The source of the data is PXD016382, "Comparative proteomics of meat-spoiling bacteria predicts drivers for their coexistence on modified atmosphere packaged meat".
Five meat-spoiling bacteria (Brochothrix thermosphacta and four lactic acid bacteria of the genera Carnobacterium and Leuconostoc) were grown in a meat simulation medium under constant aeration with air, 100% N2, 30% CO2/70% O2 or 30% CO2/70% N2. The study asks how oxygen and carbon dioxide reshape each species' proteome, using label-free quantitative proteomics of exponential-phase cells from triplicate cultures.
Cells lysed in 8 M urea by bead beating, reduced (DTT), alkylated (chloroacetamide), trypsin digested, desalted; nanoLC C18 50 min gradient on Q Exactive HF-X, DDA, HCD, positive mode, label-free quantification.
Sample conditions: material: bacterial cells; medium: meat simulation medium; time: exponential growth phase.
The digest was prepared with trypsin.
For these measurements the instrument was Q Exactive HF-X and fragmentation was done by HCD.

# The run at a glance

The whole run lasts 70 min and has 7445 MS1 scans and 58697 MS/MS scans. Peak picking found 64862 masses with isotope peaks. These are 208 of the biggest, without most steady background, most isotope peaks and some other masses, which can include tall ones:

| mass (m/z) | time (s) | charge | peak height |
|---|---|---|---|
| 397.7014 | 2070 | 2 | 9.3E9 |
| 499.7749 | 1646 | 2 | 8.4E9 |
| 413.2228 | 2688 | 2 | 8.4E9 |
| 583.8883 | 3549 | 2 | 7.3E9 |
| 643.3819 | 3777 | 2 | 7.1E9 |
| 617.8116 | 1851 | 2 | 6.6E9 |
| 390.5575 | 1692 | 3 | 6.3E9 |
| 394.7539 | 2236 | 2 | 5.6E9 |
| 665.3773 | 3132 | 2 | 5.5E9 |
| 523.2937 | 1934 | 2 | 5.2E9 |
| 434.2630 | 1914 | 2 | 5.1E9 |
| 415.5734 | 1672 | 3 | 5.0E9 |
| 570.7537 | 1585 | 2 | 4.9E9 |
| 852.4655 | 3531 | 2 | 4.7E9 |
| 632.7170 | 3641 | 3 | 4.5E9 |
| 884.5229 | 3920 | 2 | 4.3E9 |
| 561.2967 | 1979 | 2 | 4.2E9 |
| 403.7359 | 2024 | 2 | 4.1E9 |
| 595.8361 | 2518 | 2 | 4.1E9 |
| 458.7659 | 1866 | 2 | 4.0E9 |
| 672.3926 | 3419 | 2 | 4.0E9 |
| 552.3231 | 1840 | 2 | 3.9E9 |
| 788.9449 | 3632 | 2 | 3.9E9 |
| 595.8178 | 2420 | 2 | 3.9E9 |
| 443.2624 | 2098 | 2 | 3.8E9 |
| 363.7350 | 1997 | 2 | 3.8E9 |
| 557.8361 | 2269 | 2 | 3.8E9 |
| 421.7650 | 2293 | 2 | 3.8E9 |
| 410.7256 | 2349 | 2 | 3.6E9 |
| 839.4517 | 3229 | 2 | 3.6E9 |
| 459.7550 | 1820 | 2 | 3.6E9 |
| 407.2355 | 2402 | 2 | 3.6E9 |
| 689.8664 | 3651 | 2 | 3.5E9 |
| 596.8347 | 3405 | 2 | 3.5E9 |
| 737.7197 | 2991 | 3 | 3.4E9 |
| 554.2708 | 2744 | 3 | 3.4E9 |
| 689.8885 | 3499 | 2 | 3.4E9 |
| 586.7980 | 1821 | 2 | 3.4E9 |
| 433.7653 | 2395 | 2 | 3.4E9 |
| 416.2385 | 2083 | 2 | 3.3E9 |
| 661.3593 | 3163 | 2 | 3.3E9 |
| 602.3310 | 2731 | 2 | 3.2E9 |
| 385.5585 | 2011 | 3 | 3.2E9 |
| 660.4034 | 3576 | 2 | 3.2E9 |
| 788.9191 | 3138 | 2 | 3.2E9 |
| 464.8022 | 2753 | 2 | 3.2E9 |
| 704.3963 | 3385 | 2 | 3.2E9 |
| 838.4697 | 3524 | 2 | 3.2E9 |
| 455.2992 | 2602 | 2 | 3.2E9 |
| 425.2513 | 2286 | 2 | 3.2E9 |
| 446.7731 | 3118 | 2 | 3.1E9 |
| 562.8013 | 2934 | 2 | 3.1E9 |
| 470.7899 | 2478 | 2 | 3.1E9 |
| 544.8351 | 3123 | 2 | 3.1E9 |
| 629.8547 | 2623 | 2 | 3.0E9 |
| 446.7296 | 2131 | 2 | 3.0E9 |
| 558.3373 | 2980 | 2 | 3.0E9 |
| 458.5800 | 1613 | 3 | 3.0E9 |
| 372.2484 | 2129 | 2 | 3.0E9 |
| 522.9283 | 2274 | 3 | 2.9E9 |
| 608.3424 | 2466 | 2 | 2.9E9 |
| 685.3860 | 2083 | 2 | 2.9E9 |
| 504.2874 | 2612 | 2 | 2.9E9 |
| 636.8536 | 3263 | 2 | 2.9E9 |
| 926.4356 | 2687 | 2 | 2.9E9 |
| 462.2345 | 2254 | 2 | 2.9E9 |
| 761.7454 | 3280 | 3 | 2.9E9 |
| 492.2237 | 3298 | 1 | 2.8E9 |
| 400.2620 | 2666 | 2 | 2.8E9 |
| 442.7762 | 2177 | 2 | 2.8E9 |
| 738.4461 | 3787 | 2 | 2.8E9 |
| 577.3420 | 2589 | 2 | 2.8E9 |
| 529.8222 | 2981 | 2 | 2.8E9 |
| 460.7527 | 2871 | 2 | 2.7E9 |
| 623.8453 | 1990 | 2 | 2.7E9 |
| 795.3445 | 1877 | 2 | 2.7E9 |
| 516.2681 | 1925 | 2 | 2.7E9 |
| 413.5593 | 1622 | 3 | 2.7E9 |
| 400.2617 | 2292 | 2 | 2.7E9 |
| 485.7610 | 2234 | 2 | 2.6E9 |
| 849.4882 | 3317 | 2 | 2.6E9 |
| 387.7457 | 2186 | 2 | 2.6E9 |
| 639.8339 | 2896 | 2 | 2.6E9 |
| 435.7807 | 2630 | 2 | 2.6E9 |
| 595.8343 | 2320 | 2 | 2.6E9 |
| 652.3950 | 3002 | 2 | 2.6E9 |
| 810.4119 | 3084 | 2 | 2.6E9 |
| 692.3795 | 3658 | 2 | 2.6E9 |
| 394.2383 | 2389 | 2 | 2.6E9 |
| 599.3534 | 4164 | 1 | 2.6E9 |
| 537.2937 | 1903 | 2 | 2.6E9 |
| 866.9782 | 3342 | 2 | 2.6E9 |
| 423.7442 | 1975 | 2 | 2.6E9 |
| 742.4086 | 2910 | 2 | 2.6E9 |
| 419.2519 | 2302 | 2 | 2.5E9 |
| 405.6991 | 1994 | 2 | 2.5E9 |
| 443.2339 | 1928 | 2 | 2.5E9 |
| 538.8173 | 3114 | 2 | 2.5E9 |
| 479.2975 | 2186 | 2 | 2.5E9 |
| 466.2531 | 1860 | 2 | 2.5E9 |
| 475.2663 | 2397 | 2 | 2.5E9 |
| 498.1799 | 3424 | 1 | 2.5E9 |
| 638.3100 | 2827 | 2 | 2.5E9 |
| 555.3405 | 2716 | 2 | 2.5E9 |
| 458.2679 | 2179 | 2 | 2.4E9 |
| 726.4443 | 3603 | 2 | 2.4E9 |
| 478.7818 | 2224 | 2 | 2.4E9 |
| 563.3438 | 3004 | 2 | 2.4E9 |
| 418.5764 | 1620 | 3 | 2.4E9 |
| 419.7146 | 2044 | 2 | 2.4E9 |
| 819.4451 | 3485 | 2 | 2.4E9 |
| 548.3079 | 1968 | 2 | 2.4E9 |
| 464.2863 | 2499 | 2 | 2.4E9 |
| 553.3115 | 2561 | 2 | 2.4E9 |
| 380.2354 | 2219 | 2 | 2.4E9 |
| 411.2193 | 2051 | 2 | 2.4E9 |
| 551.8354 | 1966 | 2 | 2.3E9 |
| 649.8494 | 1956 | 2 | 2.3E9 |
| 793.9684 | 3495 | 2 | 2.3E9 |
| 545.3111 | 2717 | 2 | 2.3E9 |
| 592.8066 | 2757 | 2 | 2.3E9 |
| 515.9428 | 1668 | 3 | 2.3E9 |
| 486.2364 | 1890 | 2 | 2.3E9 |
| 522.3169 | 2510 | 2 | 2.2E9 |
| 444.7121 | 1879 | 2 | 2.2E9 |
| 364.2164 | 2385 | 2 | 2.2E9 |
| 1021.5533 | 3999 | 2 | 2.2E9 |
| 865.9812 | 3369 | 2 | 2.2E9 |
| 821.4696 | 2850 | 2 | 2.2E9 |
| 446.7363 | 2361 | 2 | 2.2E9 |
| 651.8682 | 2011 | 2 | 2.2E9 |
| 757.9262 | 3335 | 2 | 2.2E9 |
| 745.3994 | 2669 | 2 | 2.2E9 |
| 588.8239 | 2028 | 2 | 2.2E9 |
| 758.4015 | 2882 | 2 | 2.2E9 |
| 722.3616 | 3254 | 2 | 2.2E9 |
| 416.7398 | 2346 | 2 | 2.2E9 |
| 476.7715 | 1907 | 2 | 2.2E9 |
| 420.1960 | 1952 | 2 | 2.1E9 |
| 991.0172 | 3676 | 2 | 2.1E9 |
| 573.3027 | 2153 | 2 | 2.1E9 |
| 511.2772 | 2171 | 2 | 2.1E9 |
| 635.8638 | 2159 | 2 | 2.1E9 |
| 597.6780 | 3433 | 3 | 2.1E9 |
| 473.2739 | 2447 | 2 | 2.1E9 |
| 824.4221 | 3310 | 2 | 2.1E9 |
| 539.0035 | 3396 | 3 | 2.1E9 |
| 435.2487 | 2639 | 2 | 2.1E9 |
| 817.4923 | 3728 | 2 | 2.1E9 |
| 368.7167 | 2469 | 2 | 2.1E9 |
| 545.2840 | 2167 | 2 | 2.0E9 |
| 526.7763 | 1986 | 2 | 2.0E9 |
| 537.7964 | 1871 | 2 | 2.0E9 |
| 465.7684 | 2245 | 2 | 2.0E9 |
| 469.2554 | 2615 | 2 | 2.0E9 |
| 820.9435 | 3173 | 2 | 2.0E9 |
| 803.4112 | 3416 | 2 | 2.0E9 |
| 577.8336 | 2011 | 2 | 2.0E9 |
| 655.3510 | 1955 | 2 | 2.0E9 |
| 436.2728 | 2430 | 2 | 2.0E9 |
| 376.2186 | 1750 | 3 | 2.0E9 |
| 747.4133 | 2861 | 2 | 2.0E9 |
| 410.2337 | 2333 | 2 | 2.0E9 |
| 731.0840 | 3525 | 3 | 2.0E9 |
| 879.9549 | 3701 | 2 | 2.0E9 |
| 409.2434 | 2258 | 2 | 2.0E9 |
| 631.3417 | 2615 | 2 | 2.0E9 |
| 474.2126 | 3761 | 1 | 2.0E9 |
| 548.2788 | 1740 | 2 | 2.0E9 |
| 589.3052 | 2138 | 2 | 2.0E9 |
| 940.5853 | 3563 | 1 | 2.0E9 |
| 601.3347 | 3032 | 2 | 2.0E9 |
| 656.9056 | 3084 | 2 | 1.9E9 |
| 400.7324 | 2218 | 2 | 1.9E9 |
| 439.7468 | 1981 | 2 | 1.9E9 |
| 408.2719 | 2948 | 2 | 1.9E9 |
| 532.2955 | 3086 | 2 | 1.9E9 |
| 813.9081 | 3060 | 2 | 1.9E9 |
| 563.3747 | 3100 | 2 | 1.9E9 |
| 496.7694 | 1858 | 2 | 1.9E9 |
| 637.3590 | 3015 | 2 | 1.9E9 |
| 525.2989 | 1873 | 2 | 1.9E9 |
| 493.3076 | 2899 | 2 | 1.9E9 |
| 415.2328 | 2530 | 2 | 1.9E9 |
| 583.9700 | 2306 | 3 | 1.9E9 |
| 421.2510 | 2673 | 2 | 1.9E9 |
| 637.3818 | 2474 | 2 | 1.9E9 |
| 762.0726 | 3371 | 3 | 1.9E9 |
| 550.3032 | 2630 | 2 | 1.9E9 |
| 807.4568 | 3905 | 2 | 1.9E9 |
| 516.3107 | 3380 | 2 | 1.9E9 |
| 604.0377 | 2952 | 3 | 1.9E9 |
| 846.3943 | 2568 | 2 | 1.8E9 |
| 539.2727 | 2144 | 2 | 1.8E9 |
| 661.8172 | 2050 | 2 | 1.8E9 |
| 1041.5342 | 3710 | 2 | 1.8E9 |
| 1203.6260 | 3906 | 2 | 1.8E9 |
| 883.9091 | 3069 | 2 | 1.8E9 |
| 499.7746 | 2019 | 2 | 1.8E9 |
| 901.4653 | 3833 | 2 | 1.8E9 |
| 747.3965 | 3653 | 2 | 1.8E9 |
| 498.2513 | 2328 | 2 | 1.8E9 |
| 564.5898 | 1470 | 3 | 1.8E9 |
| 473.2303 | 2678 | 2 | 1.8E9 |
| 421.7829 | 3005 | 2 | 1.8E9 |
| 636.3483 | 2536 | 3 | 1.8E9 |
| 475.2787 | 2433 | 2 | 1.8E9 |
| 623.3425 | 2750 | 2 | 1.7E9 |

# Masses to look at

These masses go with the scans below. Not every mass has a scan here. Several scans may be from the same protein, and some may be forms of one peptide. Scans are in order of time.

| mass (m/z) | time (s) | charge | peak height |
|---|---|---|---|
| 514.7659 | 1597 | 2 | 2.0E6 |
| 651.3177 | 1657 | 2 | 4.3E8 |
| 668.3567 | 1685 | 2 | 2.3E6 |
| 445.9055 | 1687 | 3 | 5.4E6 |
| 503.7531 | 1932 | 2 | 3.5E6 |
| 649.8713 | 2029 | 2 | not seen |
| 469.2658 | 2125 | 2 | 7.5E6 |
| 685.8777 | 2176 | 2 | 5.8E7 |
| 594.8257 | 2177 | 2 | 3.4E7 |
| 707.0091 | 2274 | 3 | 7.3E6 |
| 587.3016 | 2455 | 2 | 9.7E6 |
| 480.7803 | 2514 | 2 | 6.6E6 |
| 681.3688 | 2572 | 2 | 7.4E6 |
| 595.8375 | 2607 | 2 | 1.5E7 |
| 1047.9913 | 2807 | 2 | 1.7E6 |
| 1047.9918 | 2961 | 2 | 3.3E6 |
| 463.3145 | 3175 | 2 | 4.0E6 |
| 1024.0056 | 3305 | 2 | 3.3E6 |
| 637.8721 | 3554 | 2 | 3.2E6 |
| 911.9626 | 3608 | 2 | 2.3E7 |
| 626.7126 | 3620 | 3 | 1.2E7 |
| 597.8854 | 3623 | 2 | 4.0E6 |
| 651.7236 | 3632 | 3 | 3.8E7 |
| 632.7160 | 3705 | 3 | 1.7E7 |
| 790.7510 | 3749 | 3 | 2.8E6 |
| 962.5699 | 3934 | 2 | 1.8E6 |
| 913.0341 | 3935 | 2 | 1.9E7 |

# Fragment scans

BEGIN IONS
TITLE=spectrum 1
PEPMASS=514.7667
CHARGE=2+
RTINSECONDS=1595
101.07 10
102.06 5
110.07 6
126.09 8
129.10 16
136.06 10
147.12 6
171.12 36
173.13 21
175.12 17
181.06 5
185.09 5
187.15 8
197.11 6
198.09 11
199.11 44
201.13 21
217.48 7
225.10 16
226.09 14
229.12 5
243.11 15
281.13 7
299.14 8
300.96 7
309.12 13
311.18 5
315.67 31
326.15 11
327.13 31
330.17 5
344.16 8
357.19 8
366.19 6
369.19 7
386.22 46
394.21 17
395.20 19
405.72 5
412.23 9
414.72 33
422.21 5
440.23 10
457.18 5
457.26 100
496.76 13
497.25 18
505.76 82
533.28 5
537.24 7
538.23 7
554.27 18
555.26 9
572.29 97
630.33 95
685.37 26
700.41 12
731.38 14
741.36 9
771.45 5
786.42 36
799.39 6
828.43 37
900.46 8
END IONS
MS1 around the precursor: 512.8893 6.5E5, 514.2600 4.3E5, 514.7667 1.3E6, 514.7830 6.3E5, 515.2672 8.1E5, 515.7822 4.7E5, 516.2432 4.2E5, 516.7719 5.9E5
Proposed peptide: QNTLDAPNR (99%)
Annotated peaks:
101.07,a1+
175.12,y1+
201.13,internal-LD-CO
225.10,b2-H2O+
226.09,b2-NH3+
229.12,internal-LD
243.11,b2+
326.15,b3-H2O+
327.13,b3-NH3+
330.17,internal-TLD
344.16,b3+
369.19,y3-NH3+
386.22,y3+
440.23,y4-NH3+
457.26,y4+
505.76,parent-H2O++
554.27,b5-H2O+
555.26,y5-NH3+
572.29,y5+
685.37,y6+
786.42,y7+
900.46,y8+

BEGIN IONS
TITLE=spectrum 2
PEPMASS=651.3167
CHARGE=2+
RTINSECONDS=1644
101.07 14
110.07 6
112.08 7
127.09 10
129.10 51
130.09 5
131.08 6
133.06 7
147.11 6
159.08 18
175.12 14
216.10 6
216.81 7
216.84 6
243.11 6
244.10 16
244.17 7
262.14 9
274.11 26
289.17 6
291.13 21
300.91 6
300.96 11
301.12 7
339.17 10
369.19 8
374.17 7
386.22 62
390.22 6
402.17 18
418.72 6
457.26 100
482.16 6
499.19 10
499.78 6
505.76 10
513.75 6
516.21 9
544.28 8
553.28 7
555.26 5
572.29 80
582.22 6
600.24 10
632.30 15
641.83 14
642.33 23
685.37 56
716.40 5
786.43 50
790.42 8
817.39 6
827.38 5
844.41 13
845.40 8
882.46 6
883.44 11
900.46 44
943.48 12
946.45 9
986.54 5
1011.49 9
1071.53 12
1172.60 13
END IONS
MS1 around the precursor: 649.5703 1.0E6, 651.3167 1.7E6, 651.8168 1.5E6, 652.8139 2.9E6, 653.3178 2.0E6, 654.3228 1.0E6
Compared with scan 1, this peptide measures about 273.10 Da heavier. Shared peaks include that scan's y1+, y3+, y4+, y5+, y6+, y7+ and y8+. Shifted by that mass: scan 1's b2+ to 516.21 (b5+ here).
Proposed peptide: TGDQNTLDAPNR (99%)
Annotated peaks:
101.07,Q immonium
131.08,a2+
159.08,b2+
175.12,y1+
216.10,internal-NT
243.11,internal-QN
244.10,internal-DQ
274.11,b3+
289.17,y2+
301.12,internal-GDQ
369.19,y3-NH3+
374.17,a4+
386.22,y3+
402.17,b4+
457.26,y4+
499.19,b5-NH3+
505.76,y9-H2O++
516.21,b5+
555.26,y5-NH3+
572.29,y5+
600.24,b6-NH3+
685.37,y6+
786.43,y7+
882.46,y8-H2O+
883.44,y8-NH3+
900.46,y8+

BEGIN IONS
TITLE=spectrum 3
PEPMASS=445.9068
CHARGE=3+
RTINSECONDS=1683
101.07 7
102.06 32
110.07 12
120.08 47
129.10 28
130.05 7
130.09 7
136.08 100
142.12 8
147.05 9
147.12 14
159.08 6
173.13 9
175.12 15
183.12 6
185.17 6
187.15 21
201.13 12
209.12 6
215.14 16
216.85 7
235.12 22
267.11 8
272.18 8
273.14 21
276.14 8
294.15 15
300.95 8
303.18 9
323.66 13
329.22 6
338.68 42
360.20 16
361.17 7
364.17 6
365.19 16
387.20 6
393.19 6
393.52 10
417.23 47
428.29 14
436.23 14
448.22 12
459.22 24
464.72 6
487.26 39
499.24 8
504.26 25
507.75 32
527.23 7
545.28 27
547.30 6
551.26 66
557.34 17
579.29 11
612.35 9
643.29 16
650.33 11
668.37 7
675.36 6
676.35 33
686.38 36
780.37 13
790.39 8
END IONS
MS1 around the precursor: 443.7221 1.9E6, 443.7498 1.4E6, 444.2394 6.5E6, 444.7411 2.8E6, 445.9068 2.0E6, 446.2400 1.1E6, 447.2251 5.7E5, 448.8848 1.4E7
Proposed peptide: KVTVEEVN[Deamidated]AAM[Oxidation]K (99%)
Annotated peaks:
102.06,E immonium
129.10,y1-H2O+
130.09,y1-NH3+
147.12,y1+
276.14,y5++
294.15,y2+
329.22,b3+
365.19,y3+
428.29,b4+
436.23,y4+
459.22,internal-TVEE
487.26,y5-CH4SO+
551.26,y5+
557.34,b5+
650.33,y6+
668.37,b6-H2O+
686.38,b6+

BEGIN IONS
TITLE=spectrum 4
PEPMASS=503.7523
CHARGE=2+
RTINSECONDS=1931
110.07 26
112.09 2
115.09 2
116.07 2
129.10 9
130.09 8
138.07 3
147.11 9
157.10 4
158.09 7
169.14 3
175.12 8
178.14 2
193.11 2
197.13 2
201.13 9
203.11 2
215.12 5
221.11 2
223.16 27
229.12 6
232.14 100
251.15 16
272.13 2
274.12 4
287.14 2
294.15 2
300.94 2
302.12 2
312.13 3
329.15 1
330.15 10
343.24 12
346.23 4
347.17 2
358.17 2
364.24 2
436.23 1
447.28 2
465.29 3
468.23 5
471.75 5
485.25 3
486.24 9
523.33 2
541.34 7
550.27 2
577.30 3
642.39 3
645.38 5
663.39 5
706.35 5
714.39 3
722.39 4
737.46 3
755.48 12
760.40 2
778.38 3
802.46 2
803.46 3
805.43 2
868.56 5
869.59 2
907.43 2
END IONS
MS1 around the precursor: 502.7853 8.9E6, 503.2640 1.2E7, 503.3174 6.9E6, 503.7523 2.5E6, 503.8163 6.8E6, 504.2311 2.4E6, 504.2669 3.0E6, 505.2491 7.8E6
Relative to scan 3, this peptide measures about 329.21 Da lighter. Recurring here: scan 3's y1+, y2+ and y4+.
Proposed peptide: VEEVNAAM[Oxidation]K (90%)
Annotated peaks:
129.10,y1-H2O+
130.09,y1-NH3+
147.11,y1+
201.13,a2+
229.12,b2+
294.15,y2+
358.17,b3+
436.23,y4+
471.75,parent-CH4SO++
550.27,y5+
714.39,y7-CH4SO+
778.38,y7+
907.43,y8+

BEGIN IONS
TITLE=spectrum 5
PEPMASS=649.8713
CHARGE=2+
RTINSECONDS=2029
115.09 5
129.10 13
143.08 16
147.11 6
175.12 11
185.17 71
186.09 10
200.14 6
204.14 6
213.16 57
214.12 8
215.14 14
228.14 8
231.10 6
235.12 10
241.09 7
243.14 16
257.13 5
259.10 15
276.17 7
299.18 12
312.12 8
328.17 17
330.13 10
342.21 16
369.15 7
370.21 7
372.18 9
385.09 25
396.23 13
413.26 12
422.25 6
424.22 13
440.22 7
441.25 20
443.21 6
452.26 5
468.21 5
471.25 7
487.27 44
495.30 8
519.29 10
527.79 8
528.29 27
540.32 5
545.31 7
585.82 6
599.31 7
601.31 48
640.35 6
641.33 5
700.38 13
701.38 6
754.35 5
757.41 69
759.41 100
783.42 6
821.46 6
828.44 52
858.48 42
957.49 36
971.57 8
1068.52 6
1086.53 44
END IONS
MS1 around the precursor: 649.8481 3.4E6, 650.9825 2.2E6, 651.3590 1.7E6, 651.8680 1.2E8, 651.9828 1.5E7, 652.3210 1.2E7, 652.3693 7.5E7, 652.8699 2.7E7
Proposed peptide: AAANIVPNTTGAAK (80%); something unlisted (20%)
Annotated peaks:
115.09,a2+
129.10,y1-H2O+
143.08,b2+
147.11,y1+
200.14,y2-H2O+
214.12,b3+
257.13,internal-AAN
299.18,internal-ANI
328.17,b4+
370.21,internal-AANI
413.26,a5+
424.22,b5-NH3+
441.25,b5+
540.32,b6+
759.41,y8+
858.48,y9+
971.57,y10+

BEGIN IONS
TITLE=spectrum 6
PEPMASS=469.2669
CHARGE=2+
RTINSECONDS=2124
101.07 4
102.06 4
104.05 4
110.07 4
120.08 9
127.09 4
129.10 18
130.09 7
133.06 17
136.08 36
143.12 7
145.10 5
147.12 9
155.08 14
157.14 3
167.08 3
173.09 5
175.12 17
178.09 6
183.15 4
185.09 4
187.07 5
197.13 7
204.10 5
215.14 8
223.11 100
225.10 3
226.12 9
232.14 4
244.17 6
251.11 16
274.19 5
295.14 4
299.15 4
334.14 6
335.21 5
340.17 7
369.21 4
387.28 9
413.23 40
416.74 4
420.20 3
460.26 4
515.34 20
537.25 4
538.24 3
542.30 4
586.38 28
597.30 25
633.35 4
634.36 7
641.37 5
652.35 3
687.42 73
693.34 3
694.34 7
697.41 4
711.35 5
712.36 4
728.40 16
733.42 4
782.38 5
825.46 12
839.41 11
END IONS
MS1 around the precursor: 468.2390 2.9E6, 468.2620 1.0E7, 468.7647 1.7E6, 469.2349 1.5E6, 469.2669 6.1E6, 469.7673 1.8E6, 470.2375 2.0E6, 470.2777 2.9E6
Proposed peptide: SYTAQLVR (99%)
Annotated peaks:
101.07,Q immonium
136.08,Y immonium
145.10,internal-TA-CO
155.08,internal-TA-H2O
173.09,internal-TA
175.12,y1+
223.11,a2+
251.11,b2+
274.19,y2+
334.14,b3-H2O+
335.21,y6-H2O++
387.28,y3+
416.74,y7-H2O++
460.26,parent-H2O++
515.34,y4+
586.38,y5+
687.42,y6+

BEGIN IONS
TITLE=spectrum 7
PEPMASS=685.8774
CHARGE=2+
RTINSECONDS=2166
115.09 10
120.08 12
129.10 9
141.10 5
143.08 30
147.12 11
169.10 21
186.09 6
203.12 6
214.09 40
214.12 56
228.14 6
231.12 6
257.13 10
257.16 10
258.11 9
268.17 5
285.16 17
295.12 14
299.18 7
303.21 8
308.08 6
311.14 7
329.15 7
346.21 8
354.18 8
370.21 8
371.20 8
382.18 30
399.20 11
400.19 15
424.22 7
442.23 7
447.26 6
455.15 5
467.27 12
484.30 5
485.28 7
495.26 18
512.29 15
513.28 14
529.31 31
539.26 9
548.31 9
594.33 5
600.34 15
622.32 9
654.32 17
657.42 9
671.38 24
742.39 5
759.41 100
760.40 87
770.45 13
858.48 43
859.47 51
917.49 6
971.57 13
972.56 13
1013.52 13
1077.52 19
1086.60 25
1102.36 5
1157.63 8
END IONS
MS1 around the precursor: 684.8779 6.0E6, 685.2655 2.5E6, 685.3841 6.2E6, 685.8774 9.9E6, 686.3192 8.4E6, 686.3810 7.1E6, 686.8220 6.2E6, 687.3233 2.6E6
Proposed peptide: AAAAN[Deamidated]IVPNTTGAAK (95%); AAAANIVPN[Deamidated]TTGAAK (5%)
Annotated peaks for the first candidate:
115.09,a2+
129.10,y1-H2O+
143.08,b2+
147.12,y1+
214.12,b3+
257.16,a4+
258.11,internal-AAN[Deamidated]
285.16,b4+
329.15,internal-AAAN[Deamidated]
346.21,y4+
371.20,internal-AAN[Deamidated]I
382.18,b5-H2O+
400.19,b5+
447.26,y5+
485.28,a6+
495.26,b6-H2O+
513.28,b6+
548.31,y6+
594.33,b7-H2O+
742.39,y8-NH3+
759.41,y8+
858.48,y9+
971.57,y10+
1086.60,y11+
1157.63,y12+

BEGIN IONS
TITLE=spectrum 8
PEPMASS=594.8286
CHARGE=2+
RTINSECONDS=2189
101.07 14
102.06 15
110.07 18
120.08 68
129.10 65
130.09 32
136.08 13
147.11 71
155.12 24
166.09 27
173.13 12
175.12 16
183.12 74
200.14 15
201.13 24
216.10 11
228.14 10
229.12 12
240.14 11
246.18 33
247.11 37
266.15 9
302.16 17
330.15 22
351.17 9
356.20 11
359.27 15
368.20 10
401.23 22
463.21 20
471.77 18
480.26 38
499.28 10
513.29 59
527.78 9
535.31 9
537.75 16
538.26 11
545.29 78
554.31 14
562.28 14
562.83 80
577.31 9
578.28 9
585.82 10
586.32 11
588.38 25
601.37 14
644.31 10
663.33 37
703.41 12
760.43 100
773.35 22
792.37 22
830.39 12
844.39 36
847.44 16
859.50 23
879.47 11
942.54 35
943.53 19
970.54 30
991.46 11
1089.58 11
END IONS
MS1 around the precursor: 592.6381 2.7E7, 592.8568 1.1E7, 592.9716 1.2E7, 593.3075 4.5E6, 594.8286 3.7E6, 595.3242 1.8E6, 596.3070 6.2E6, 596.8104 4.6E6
Proposed peptide: VM[Oxidation]T[Dehydrated]VGDTQLVK (90%)
Annotated peaks:
101.07,Q immonium
129.10,y1-H2O+
130.09,y1-NH3+
147.11,y1+
183.12,b2-CH4SO+
240.14,internal-T[Dehydrated]VG
246.18,y2+
247.11,b2+
266.15,b3-CH4SO+
302.16,a3+
330.15,b3+
359.27,y3+
471.77,y9++
513.29,y10-CH4SO++
545.29,y10++
562.83,parent-CH4SO++
585.82,parent-H2O++
586.32,parent-H2O++ isotope
588.38,y5+
703.41,y6+
760.43,y7+
830.39,b8+
859.50,y8+
879.47,b9-CH4SO+
942.54,y9+
1089.58,y10+

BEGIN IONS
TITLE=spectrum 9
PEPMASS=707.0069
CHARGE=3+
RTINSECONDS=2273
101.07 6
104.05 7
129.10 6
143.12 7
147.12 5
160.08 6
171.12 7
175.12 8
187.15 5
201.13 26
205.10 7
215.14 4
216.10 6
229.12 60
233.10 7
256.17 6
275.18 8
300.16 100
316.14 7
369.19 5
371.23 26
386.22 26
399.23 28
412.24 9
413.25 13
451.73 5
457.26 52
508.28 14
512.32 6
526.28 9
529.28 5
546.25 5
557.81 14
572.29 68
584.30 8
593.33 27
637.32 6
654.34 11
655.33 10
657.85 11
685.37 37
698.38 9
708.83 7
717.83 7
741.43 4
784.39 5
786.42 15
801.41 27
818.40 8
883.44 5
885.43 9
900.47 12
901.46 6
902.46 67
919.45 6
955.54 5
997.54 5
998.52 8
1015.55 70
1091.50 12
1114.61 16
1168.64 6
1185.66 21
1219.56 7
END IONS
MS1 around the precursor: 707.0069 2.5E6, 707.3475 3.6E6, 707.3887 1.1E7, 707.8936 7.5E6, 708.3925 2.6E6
Compared with scan 2, this peptide measures about 817.38 Da heavier. The peaks in common include that scan's y1+, y3+, y4+, y5+, y6+, y7+ and y8+. Moved by the same mass: that scan's b3+ to 1091.50 (b10+ here), b4+ to 1219.56 (b11+ here).
Proposed peptide: MTTIHAYTGDQNTLDAPNR (99%)
Annotated peaks:
101.07,Q immonium
104.05,M immonium
175.12,y1+
205.10,a2+
233.10,b2+
300.16,internal-LDA
316.14,b3-H2O+
369.19,y3-NH3+
386.22,y3+
457.26,y4+
546.25,b10++
572.29,y5+
584.30,b5+
637.32,b6-H2O+
655.33,b6+
685.37,y6+
708.83,b13-H2O++
717.83,b13++
786.42,y7+
818.40,b7+
883.44,y8-NH3+
900.47,y8+
919.45,b8+
1091.50,b10+
1219.56,b11+

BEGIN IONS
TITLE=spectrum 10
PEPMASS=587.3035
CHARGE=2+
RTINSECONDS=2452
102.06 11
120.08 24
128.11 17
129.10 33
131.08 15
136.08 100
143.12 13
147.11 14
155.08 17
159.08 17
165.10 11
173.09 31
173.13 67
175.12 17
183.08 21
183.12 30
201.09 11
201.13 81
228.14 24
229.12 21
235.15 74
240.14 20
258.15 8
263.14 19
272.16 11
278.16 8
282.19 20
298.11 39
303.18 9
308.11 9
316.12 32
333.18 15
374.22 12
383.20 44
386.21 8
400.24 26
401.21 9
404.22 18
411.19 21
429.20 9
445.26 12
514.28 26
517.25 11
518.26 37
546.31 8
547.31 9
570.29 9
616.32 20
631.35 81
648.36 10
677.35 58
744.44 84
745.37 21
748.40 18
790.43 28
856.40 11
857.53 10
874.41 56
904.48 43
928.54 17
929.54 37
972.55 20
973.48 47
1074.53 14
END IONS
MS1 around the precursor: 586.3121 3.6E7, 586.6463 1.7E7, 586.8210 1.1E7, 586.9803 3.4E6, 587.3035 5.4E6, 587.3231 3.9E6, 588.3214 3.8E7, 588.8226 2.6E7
Proposed peptide: VTVEEVN[Ammonia-loss]AAMK (70%); something unlisted (30%)
Annotated peaks:
102.06,E immonium
129.10,y1-H2O+
147.11,y1+
173.13,a2+
183.12,b2-H2O+
201.13,b2+
278.16,y2+
282.19,b3-H2O+
517.25,y5+
616.32,y6+
745.37,y7+
856.40,y8-H2O+
874.41,y8+
973.48,y9+
1074.53,y10+

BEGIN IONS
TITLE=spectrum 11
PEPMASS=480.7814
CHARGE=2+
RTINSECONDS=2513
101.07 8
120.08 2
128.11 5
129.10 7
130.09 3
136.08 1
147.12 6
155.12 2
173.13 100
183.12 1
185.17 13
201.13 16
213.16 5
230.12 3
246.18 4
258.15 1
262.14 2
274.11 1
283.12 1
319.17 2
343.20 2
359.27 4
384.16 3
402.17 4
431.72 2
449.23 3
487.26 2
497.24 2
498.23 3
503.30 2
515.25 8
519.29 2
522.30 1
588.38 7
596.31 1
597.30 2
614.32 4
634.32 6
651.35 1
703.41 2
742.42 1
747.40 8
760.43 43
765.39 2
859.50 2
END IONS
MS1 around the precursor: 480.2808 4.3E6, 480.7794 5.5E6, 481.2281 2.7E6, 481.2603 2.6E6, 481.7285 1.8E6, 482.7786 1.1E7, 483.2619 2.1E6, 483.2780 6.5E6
Compared with scan 8, this peptide measures about 228.09 Da lighter. Recurring here: that scan's y1+, y2+, y3+, y5+, y6+, y7+ and y8+.
Proposed peptide: TVGDTQLVK (99%)
Annotated peaks:
101.07,Q immonium
129.10,y1-H2O+
130.09,y1-NH3+
147.12,y1+
173.13,a2+
183.12,b2-H2O+
185.17,internal-LV-CO
201.13,b2+
213.16,internal-LV
230.12,internal-TQ
246.18,y2+
258.15,b3+
274.11,internal-GDT
343.20,y6-H2O++
359.27,y3+
402.17,internal-GDTQ
588.38,y5+
703.41,y6+
742.42,y7-H2O+
760.43,y7+
859.50,y8+

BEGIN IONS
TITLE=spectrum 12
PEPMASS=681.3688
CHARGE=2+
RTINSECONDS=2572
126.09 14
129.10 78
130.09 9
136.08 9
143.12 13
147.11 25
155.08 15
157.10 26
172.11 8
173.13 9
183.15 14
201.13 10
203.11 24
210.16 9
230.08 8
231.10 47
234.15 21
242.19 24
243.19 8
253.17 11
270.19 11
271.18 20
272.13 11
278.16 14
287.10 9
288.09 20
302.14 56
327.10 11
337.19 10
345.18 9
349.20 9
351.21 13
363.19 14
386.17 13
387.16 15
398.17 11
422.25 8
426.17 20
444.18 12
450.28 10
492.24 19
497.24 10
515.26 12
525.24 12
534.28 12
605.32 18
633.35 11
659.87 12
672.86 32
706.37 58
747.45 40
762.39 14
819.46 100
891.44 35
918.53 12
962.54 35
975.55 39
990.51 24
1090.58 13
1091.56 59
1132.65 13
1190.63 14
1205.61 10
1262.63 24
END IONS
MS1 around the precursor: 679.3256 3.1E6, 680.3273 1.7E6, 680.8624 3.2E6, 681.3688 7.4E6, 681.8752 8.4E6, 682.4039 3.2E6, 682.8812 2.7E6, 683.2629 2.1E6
Proposed peptide: [Carbamyl]-KVTVEEVNAAMK (90%)
Annotated peaks:
129.10,y1-H2O+
130.09,y1-NH3+
147.11,y1+
172.11,b1+
243.19,a2+
253.17,b2-H2O+
271.18,b2+
278.16,y2+
349.20,y3+
534.28,y5+
633.35,y6+
672.86,parent-NH3++
762.39,y7+
891.44,y8+
990.51,y9+
1091.56,y10+
1190.63,y11+

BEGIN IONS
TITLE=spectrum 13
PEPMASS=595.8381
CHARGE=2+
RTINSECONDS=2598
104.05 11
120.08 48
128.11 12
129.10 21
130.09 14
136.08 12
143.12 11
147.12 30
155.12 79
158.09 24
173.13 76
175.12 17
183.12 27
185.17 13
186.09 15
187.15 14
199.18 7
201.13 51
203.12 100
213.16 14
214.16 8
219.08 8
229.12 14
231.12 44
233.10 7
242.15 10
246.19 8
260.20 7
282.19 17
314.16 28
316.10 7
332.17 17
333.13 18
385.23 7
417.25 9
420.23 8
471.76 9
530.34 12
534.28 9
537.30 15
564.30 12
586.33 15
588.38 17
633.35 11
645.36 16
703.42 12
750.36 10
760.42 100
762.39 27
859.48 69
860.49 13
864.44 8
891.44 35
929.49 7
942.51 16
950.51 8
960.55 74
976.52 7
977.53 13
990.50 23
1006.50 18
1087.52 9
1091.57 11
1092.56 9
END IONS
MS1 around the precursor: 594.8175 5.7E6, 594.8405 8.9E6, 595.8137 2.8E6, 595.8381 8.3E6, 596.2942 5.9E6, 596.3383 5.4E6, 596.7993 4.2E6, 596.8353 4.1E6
Compared with scan 11, this peptide measures about 230.11 Da heavier. The peaks in common include that scan's y1+, y2+ and y5+.
Proposed peptide: VMTVGDTQLVK (99%)
Annotated peaks:
104.05,M immonium
129.10,y1-H2O+
130.09,y1-NH3+
147.12,y1+
173.13,internal-TV-CO
183.12,internal-TV-H2O
185.17,internal-LV-CO
201.13,internal-TV
203.12,a2+
213.16,internal-LV
214.16,internal-QL-CO
231.12,b2+
233.10,internal-MT
242.15,internal-QL
246.19,y2+
314.16,b3-H2O+
332.17,b3+
537.30,y10-H2O++
588.38,y5+
960.55,y9+

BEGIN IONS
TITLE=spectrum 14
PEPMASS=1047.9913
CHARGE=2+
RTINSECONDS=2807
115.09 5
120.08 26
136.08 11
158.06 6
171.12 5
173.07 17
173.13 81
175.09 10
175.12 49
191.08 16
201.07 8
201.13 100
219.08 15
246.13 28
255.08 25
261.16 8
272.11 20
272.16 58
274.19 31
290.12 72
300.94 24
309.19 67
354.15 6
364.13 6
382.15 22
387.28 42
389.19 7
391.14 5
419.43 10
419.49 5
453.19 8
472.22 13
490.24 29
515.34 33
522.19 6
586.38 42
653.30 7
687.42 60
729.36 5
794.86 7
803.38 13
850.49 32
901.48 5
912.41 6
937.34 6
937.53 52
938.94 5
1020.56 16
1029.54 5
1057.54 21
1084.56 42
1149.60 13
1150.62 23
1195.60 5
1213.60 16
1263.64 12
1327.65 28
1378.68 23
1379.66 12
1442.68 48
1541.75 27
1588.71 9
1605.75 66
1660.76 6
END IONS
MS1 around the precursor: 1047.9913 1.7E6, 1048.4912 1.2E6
Relative to scan 6, this peptide measures about 1157.45 Da heavier. Shared peaks include scan 6's y1+, y2+, y3+, y4+, y5+ and y6+.
Proposed peptide: TVAW[Dioxidation]YDNEM[Oxidation]SYTAQLVR (90%)
Annotated peaks:
136.08,Y immonium
171.12,internal-VA
173.13,a2+
175.12,y1+
201.13,b2+
272.16,b3+
274.19,y2+
290.12,internal-AW[Dioxidation]
354.15,internal-W[Dioxidation]Y-CO
382.15,internal-W[Dioxidation]Y
387.28,y3+
389.19,internal-VAW[Dioxidation]
472.22,b4-H2O+
490.24,b4+
515.34,y4+
522.19,internal-YDNE
586.38,y5+
653.30,b5+
687.42,y6+
794.86,y13-NH3++
803.38,y13++
850.49,y7+
912.41,y14++
937.53,y8+
1020.56,y9-CH4SO+
1084.56,y9+
1195.60,y10-H2O+
1213.60,y10+
1327.65,y11+
1378.68,y12-CH4SO+
1442.68,y12+
1541.75,y13-CH4SO+
1588.71,y13-NH3+
1605.75,y13+

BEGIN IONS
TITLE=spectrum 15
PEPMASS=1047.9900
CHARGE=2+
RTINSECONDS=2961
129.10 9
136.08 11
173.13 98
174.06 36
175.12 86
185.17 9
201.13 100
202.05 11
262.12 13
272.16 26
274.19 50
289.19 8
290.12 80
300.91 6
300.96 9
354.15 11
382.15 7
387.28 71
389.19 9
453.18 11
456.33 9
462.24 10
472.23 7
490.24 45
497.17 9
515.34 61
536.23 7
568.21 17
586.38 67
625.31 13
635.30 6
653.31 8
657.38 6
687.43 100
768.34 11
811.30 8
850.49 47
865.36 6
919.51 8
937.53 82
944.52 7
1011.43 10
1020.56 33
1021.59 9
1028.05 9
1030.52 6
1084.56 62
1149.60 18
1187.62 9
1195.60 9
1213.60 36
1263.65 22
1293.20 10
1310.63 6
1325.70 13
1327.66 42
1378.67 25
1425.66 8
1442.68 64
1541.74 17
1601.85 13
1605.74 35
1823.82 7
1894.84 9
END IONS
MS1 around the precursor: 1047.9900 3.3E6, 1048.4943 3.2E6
Same precursor as scan 14, but 3 min later. Shared peaks include scan 14's y6+, y7+, y8+, y9+, y10+, y11+, y12+ and y13+.
Proposed peptide: TVAW[Dioxidation]YDNEM[Oxidation]SYTAQLVR (90%)
Annotated peaks:
136.08,Y immonium
173.13,a2+
175.12,y1+
201.13,b2+
262.12,internal-AW[Dioxidation]-CO
272.16,b3+
274.19,y2+
290.12,internal-AW[Dioxidation]
354.15,internal-W[Dioxidation]Y-CO
382.15,internal-W[Dioxidation]Y
387.28,y3+
389.19,internal-VAW[Dioxidation]
453.18,internal-AW[Dioxidation]Y
462.24,a4+
472.23,b4-H2O+
490.24,b4+
497.17,internal-W[Dioxidation]YD
515.34,y4+
568.21,internal-AW[Dioxidation]YD
586.38,y5+
625.31,a5+
635.30,b5-H2O+
653.31,b5+
687.43,y6+
768.34,b6+
850.49,y7+
919.51,y8-H2O+
937.53,y8+
1011.43,b8+
1020.56,y9-CH4SO+
1084.56,y9+
1149.60,y10-CH4SO+
1195.60,y10-H2O+
1213.60,y10+
1263.65,y11-CH4SO+
1310.63,y11-NH3+
1327.66,y11+
1378.67,y12-CH4SO+
1425.66,y12-NH3+
1442.68,y12+
1541.74,y13-CH4SO+
1605.74,y13+
1823.82,y14+
1894.84,y15+

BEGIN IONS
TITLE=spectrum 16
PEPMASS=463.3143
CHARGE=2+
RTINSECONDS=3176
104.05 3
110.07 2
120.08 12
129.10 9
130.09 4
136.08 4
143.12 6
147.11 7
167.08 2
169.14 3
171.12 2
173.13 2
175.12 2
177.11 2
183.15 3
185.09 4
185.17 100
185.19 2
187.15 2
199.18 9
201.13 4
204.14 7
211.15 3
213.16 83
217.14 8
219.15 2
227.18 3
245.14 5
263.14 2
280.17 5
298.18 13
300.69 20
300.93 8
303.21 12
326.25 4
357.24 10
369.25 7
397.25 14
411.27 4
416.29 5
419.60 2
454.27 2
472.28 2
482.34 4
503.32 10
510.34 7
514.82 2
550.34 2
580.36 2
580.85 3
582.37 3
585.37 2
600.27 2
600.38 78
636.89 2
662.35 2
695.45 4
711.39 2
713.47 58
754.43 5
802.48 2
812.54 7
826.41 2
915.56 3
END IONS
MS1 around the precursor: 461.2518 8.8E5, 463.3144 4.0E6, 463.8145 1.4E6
Proposed peptide: LVLPSLVGK (99%)
Annotated peaks:
129.10,y1-H2O+
130.09,y1-NH3+
147.11,y1+
167.08,internal-PS-H2O
173.13,internal-SL-CO
183.15,internal-LP-CO
185.09,internal-PS
185.17,a2+
201.13,internal-SL
204.14,y2+
211.15,internal-LP
213.16,b2+
280.17,internal-LPS-H2O
298.18,internal-LPS
300.69,y6++
303.21,y3+
326.25,b3+
357.24,y7++
397.25,internal-VLPS
411.27,internal-LPSL
416.29,y4+
454.27,internal-PSLVG
482.34,a5+
503.32,y5+
510.34,b5+
582.37,y6-H2O+
600.38,y6+
695.45,y7-H2O+
713.47,y7+
812.54,y8+

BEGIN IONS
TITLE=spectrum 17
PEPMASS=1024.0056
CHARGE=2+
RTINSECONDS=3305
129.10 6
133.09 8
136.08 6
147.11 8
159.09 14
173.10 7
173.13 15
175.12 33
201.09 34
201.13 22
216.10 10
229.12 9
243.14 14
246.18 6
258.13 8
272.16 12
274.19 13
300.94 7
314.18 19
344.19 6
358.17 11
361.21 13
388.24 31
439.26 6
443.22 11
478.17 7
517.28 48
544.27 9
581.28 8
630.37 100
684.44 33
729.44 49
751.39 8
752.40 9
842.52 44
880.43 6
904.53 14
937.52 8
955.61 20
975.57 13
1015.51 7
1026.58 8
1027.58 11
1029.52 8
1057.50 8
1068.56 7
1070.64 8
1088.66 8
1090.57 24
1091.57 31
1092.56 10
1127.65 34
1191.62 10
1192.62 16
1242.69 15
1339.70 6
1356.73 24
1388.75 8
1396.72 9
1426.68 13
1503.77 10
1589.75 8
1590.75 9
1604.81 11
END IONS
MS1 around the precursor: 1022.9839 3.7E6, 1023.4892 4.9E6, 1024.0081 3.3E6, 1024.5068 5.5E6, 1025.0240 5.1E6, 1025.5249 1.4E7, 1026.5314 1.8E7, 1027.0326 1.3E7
Relative to scan 15, this peptide measures about 47.97 Da lighter. Shared peaks include scan 15's b2+, b3+, y1+, y2+ and y8+.
Proposed peptide: TVAWYDNEMSYTAQLVR (90%)
Annotated peaks:
136.08,Y immonium
159.09,W immonium
173.13,a2+
175.12,y1+
201.13,b2+
272.16,b3+
274.19,y2+
937.52,y8+
1068.56,y9+
1426.68,y12+
1589.75,y13+
1590.75,y13+ isotope
Likely also present: AEIETM[Oxidation]NDGDILVLENVR, 2+, precursor 1024.02. Ions: b2+ 201.09, b3+ 314.18, y3+ 388.24, b4+ 443.22, y4+ 517.28, b5+ 544.27, y5+ 630.37, y6+ 729.44, y7+ 842.52, y8+ 955.61, y10+ 1127.65, y11+ 1242.69, y12+ 1356.73, y13+ 1503.77, y14+ 1604.81

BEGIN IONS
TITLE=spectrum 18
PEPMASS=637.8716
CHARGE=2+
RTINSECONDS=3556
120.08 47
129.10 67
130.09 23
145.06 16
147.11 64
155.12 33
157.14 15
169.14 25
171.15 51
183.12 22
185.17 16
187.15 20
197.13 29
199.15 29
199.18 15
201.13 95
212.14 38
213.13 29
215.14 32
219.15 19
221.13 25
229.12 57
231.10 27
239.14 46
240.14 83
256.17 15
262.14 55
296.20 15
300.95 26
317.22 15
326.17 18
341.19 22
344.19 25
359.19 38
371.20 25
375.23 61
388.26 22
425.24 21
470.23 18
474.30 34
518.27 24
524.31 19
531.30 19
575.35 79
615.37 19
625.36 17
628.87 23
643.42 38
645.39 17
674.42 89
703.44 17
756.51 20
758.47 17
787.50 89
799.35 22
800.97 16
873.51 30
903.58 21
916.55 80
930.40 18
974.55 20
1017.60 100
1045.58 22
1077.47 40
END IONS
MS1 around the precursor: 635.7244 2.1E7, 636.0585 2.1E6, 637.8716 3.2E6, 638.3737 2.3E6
Proposed peptide: GSLTELVTVLDK (99%)
Annotated peaks:
129.10,y1-H2O+
130.09,y1-NH3+
145.06,b2+
147.11,y1+
240.14,b3-H2O+
262.14,y2+
326.17,internal-LTE-H2O
341.19,b4-H2O+
344.19,internal-LTE
359.19,b4+
375.23,y3+
470.23,b5-H2O+
474.30,y4+
575.35,y5+
628.87,parent-H2O++
674.42,y6+
787.50,y7+
916.55,y8+
1017.60,y9+

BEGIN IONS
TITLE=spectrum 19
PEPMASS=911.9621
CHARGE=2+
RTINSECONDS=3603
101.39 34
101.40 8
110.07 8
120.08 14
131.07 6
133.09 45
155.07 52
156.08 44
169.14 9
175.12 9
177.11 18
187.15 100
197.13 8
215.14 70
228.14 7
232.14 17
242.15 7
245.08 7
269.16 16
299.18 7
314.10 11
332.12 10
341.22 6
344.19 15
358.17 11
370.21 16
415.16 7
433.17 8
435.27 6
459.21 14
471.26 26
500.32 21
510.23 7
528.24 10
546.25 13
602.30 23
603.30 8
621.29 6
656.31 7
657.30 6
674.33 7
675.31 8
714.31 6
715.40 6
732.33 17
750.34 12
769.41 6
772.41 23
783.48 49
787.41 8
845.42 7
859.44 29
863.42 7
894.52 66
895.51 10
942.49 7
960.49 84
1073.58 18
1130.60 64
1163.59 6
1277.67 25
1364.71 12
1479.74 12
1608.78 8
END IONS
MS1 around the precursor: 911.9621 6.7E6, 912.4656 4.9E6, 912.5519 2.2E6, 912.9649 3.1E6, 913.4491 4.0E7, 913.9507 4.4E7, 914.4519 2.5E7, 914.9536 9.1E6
Proposed peptide: TLEDSFGITSGLMTTIH (99%)
Annotated peaks:
110.07,H immonium
120.08,F immonium
156.08,y1+
187.15,a2+
197.13,b2-H2O+
215.14,b2+
245.08,internal-ED
269.16,y2+
314.10,internal-EDS-H2O
332.12,internal-EDS
344.19,b3+
358.17,internal-LED
370.21,y3+
459.21,b4+
471.26,y4+
528.24,b5-H2O+
546.25,b5+
602.30,y5+
675.31,b6-H2O+
732.33,b7-H2O+
750.34,b7+
772.41,y7+
845.42,b8-H2O+
859.44,y8+
863.42,b8+
942.49,y9-H2O+
960.49,y9+
1073.58,y10+
1130.60,y11+
1277.67,y12+
1364.71,y13+
1479.74,y14+
1608.78,y15+

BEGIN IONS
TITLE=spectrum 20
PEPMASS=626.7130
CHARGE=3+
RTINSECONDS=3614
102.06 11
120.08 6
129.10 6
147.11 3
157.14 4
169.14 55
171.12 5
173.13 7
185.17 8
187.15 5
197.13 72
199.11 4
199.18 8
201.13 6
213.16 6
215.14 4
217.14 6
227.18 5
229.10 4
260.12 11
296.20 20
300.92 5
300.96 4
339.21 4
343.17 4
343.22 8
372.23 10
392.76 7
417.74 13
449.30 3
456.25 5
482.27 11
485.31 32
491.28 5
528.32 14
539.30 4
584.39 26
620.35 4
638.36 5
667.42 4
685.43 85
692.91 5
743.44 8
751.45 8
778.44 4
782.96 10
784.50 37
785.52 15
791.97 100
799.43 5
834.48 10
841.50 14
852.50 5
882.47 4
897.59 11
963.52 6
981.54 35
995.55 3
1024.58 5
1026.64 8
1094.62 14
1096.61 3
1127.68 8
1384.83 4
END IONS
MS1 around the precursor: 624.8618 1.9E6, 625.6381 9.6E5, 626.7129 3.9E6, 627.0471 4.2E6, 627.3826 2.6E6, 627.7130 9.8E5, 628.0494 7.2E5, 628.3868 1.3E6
Proposed peptide: VPVPTGSLTELVTVLD[Dehydrated]KK (85%); something unlisted (15%)
Annotated peaks:
102.06,E immonium
129.10,y1-H2O+
147.11,y1+
169.14,a2+
171.12,internal-PT-CO
173.13,internal-SL-CO
185.17,internal-LV-CO
187.15,internal-LT-CO
197.13,b2+
199.11,internal-PT
201.13,internal-SL
213.16,internal-LV
215.14,internal-LT
296.20,b3+
339.21,internal-LD[Dehydrated]K
343.17,internal-PTGS
343.22,y6++
372.23,y3+
392.76,y7++
449.30,y8++
456.25,internal-PTGSL
485.31,y4+
528.32,y15+++
584.39,y5+
620.35,b7-H2O+
638.36,b7+
667.42,y6-H2O+
685.43,y6+
692.91,y13++
743.44,y14++
751.45,b8+
782.96,y15-H2O++
784.50,y7+
791.97,y15++
834.48,b9-H2O+
841.50,y16++
897.59,y8+
963.52,b10-H2O+
981.54,b10+
1026.64,y9+
1094.62,b11+
1127.68,y10+
1384.83,y13+

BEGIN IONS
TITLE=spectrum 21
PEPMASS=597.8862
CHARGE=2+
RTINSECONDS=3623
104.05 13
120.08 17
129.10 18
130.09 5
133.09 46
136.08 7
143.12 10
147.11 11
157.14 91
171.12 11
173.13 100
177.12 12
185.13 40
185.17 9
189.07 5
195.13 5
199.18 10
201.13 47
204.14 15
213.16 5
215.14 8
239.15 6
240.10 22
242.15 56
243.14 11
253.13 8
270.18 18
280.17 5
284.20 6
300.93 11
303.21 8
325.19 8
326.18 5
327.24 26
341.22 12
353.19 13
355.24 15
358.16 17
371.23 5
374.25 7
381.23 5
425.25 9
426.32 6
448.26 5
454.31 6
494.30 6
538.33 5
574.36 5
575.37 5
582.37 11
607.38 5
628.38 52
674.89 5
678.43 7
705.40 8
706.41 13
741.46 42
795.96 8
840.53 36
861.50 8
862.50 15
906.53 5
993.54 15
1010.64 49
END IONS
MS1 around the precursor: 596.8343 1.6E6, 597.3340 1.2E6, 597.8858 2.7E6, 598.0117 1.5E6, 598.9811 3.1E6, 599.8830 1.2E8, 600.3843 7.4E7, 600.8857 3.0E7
Against scan 16, this peptide measures about 269.14 Da heavier. Recurring here: that scan's y1+, y2+ and y3+.
Proposed peptide: AIGLVLPS[Formyl]LVGK (85%); something unlisted (15%)
Annotated peaks:
129.10,y1-H2O+
130.09,y1-NH3+
143.12,internal-IG-CO
147.11,y1+
157.14,a2+
171.12,internal-IG
185.13,b2+
185.17,internal-LV-CO
204.14,y2+
213.16,internal-LV
242.15,b3+
270.18,internal-GLV
284.20,internal-IGL
303.21,y3+
326.18,internal-LPS[Formyl]
327.24,a4+
355.24,b4+
371.23,y7++
425.25,internal-VLPS[Formyl]
426.32,a5+
454.31,b5+
628.38,y6+
741.46,y7+
840.53,y8+
1010.64,y10+

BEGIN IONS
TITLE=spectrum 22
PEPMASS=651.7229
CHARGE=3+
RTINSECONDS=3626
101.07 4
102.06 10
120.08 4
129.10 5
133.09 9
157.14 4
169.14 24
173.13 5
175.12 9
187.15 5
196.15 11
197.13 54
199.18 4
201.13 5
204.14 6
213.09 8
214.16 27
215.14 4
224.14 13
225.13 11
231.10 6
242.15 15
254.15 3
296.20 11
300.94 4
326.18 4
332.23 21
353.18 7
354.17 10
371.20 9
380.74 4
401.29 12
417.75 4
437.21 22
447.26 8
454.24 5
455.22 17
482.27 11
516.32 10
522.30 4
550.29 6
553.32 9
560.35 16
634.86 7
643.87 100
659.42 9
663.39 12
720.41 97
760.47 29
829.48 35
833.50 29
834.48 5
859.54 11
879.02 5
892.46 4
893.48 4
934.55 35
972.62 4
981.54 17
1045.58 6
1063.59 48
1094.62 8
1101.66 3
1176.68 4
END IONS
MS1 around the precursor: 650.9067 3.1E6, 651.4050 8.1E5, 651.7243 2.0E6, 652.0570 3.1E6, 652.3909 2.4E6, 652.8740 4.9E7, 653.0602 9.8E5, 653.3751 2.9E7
Relative to scan 20, this peptide measures about 75.03 Da heavier. Shared peaks include that scan's b2+, b3+, b10+ and b11+. Shifted by that mass, divided by the ion's charge: scan 20's y3+ to 447.26, y4+ to 560.35, y5+ to 659.42, y6+ to 760.47, y6++ to 380.74.
Proposed peptide: VPVPTGSLTELVTVLDK[Carbamidomethyl]K (55%); VPVPTGSLTELVTVLDKK[Carbamidomethyl] (20%); something unlisted (25%)
Annotated peaks for the first candidate:
102.06,E immonium
129.10,y1-H2O+
169.14,a2+
197.13,b2+
296.20,b3+
332.23,y2+
380.74,y6++
447.26,y3+
553.32,y15+++
560.35,y4+
659.42,y5+
760.47,y6+
829.48,y15++
834.48,b9-H2O+
859.54,y7+
879.02,y16++
972.62,y8+
981.54,b10+
1094.62,b11+
1101.66,y9+

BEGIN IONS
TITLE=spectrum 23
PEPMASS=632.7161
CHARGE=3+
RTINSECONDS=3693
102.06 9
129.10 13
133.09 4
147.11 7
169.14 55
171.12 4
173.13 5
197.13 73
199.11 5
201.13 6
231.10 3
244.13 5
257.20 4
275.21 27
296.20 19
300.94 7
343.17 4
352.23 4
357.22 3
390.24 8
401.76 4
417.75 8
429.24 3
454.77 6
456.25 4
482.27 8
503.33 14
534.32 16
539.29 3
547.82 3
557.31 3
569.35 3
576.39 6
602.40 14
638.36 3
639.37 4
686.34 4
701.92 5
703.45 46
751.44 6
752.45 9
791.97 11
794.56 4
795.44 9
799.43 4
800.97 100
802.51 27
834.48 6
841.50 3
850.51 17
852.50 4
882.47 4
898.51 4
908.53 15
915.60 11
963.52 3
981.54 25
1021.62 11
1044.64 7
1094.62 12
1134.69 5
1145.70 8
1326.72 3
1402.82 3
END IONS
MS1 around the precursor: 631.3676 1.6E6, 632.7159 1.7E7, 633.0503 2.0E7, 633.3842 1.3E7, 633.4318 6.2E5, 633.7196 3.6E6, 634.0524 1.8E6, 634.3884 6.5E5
Relative to scan 20, this peptide measures about 18.01 Da heavier. Recurring here: scan 20's b2+, b3+, b7+, b8+, b10+, b11+ and y1+. Moved by the same mass, divided by the ion's charge: that scan's y3+ to 390.24, y4+ to 503.33, y5+ to 602.40, y6+ to 703.45, y6++ to 352.23.
Proposed peptide: VPVPTGSLTELVTVLDKK (98%)
Annotated peaks:
102.06,E immonium
129.10,y1-H2O+
147.11,y1+
169.14,a2+
171.12,internal-PT-CO
173.13,internal-SL-CO
197.13,b2+
199.11,internal-PT
201.13,internal-SL
231.10,internal-TE
244.13,internal-DK
257.20,y2-H2O+
275.21,y2+
296.20,b3+
343.17,internal-PTGS
352.23,y6++
357.22,internal-LDK
390.24,y3+
401.76,y7++
429.24,internal-TVLD
456.25,internal-PTGSL
503.33,y4+
534.32,y15+++
539.29,internal-PVPTGS
602.40,y5+
638.36,b7+
701.92,y13++
703.45,y6+
751.44,b8+
752.45,y14++
791.97,y15-H2O++
800.97,y15++
802.51,y7+
834.48,b9-H2O+
841.50,y16-H2O++
850.51,y16++
852.50,b9+
915.60,y8+
963.52,b10-H2O+
981.54,b10+
1044.64,y9+
1094.62,b11+
1145.70,y10+

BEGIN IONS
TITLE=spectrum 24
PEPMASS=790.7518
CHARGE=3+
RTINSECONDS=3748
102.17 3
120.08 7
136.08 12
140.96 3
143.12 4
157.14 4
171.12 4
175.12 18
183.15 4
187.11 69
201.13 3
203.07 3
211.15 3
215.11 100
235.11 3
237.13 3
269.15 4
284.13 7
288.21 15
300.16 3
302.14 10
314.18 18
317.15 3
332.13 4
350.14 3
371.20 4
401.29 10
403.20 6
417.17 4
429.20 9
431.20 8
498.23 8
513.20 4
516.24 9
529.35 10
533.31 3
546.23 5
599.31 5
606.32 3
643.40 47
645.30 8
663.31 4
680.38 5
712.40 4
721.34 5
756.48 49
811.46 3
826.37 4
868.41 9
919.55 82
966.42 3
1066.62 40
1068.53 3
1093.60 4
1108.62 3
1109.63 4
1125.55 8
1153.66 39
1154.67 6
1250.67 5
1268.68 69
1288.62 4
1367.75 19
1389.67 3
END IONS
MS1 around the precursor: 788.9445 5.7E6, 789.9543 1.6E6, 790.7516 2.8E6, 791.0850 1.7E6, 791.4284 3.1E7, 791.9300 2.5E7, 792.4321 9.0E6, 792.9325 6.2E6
Proposed peptide: PIVSSDIVGITYGSLFDETQTK (90%)
Annotated peaks:
120.08,F immonium
136.08,Y immonium
183.15,a2+
211.15,b2+
599.31,b6+
606.32,y5+
712.40,b7+
721.34,y6+
811.46,b8+
868.41,y7+
1068.53,y9+
1125.55,y10+
1288.62,y11+
1389.67,y12+

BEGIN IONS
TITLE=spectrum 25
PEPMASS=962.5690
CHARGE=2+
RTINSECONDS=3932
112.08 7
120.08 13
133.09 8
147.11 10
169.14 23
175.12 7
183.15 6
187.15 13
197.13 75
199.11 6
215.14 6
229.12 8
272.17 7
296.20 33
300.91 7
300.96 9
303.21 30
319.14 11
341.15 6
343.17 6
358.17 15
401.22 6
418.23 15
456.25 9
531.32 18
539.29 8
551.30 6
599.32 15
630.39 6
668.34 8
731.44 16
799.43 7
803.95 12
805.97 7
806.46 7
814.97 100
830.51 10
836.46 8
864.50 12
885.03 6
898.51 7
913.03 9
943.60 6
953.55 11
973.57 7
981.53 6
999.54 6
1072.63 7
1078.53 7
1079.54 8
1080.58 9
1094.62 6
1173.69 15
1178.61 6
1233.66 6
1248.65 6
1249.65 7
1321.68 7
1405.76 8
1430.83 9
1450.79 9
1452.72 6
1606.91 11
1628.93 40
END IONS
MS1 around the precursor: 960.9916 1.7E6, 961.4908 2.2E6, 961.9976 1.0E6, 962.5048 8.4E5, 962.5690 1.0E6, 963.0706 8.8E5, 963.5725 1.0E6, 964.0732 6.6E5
Against scan 23, the neutral mass is about 28.00 Da heavier. Shared peaks include that scan's b2+, b3+, b10+, b11+ and y1+. Shifted by that mass: that scan's y2+ to 303.21, y3+ to 418.23, y4+ to 531.32, y5+ to 630.39, y6+ to 731.44.
Proposed peptide: VPVPTGSLTELVTVLDK[Formyl]K (90%)
Annotated peaks:
147.11,y1+
169.14,a2+
187.15,internal-LT-CO
197.13,b2+
199.11,internal-PT
215.14,internal-LT
229.12,internal-LD
296.20,b3+
303.21,y2+
343.17,internal-PTGS
418.23,y3+
456.25,internal-PTGSL
531.32,y4+
539.29,internal-PVPTGS
630.39,y5+
731.44,y6+
805.97,y15-H2O++
806.46,y15-NH3++
814.97,y15++
830.51,y7+
864.50,y16++
913.03,y17++
943.60,y8+
953.55,parent-H2O++
981.53,b10+
1072.63,y9+
1094.62,b11+
1173.69,y10+
1430.83,y13+
1628.93,y15+

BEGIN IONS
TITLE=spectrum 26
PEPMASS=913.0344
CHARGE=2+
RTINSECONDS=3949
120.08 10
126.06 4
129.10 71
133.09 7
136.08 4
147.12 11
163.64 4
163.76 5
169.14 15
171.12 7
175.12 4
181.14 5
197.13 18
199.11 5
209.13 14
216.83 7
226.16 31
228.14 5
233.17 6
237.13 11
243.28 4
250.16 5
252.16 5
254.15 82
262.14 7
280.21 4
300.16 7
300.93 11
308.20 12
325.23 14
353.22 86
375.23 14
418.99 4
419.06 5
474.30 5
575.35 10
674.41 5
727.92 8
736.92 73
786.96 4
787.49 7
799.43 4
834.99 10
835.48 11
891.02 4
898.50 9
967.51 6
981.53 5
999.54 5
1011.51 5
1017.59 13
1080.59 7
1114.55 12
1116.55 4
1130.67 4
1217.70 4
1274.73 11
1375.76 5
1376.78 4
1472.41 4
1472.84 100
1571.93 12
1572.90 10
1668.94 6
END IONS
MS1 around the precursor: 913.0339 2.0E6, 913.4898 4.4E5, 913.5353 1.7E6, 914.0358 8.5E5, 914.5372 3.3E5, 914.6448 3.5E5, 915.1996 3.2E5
Compared with scan 18, the neutral mass is about 550.33 Da heavier. Shared peaks include scan 18's y1+, y2+, y3+, y4+, y5+, y6+, y7+ and y9+.
Proposed peptide: [Carbamidomethyl]-VPVPTGSLTELVTVLDK (90%)
Annotated peaks:
129.10,a1+
147.12,y1+
169.14,internal-PV-CO
171.12,internal-PT-CO
197.13,internal-PV
199.11,internal-PT
226.16,a2+
254.15,b2+
262.14,y2+
325.23,a3+
353.22,b3+
375.23,y3+
474.30,y4+
575.35,y5+
674.41,y6+
727.92,y14-H2O++
736.92,y14++
787.49,y7+
834.99,y16++
1017.59,y9+
1130.67,y10+
1217.70,y11+
1274.73,y12+
1375.76,y13+
1472.84,y14+
1571.93,y15+
1668.94,y16+

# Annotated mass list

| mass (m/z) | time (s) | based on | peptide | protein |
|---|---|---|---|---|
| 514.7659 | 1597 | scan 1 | QNTLDAPNR | gap |
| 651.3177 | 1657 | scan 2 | TGDQNTLDAPNR | gap |
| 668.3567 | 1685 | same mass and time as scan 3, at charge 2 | KVTVEEVN[Deamidated]AAM[Oxidation]K | gap |
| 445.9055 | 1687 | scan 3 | KVTVEEVN[Deamidated]AAM[Oxidation]K | gap |
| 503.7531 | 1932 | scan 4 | VEEVNAAM[Oxidation]K | gap |
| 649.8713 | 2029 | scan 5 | AAANIVPNTTGAAK (uncertain) | gap, if the peptide is right |
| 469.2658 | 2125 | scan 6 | SYTAQLVR | gap |
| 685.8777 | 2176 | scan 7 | AAAAN[Deamidated]IVPNTTGAAK (site uncertain) | gap |
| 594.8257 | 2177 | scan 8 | VM[Oxidation]T[Dehydrated]VGDTQLVK | gap |
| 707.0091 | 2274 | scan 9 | MTTIHAYTGDQNTLDAPNR | gap |
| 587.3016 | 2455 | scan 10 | VTVEEVN[Ammonia-loss]AAMK (uncertain) | gap, if the peptide is right |
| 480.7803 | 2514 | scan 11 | TVGDTQLVK | gap |
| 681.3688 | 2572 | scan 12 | [Carbamyl]-KVTVEEVNAAMK | gap |
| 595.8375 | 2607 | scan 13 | VMTVGDTQLVK | gap |
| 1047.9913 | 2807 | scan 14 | TVAW[Dioxidation]YDNEM[Oxidation]SYTAQLVR | gap |
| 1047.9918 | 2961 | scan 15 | TVAW[Dioxidation]YDNEM[Oxidation]SYTAQLVR | gap |
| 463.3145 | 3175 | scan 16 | LVLPSLVGK | gap |
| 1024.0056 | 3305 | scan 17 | TVAWYDNEMSYTAQLVR | gap |
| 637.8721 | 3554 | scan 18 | GSLTELVTVLDK | gap |
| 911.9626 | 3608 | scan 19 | TLEDSFGITSGLMTTIH | gap |
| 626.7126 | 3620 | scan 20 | VPVPTGSLTELVTVLD[Dehydrated]KK | gap |
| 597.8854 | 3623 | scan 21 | AIGLVLPS[Formyl]LVGK | gap |
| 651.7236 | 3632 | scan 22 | VPVPTGSLTELVTVLDK[Carbamidomethyl]K (uncertain) | gap, if the peptide is right |
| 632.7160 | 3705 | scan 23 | VPVPTGSLTELVTVLDKK | gap |
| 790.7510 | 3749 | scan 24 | PIVSSDIVGITYGSLFDETQTK | gap |
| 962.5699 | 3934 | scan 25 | VPVPTGSLTELVTVLDK[Formyl]K | gap |
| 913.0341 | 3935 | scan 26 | [Carbamidomethyl]-VPVPTGSLTELVTVLDK | gap |

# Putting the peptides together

- Scans 1, 2, 3, 4, 6, 7, 8, 9, 11, 12, 13, 14, 15, 16, 17, 18, 19, 20, 21, 23, 24, 25 and 26: 17 peptides of Glyceraldehyde-3-phosphate dehydrogenase (gap, A0A1D2K175). These scans cover residues 162-192, 201-227, 235-263 and 279-328 of its 338 residues. Scans 5, 10 and 22 may belong here too.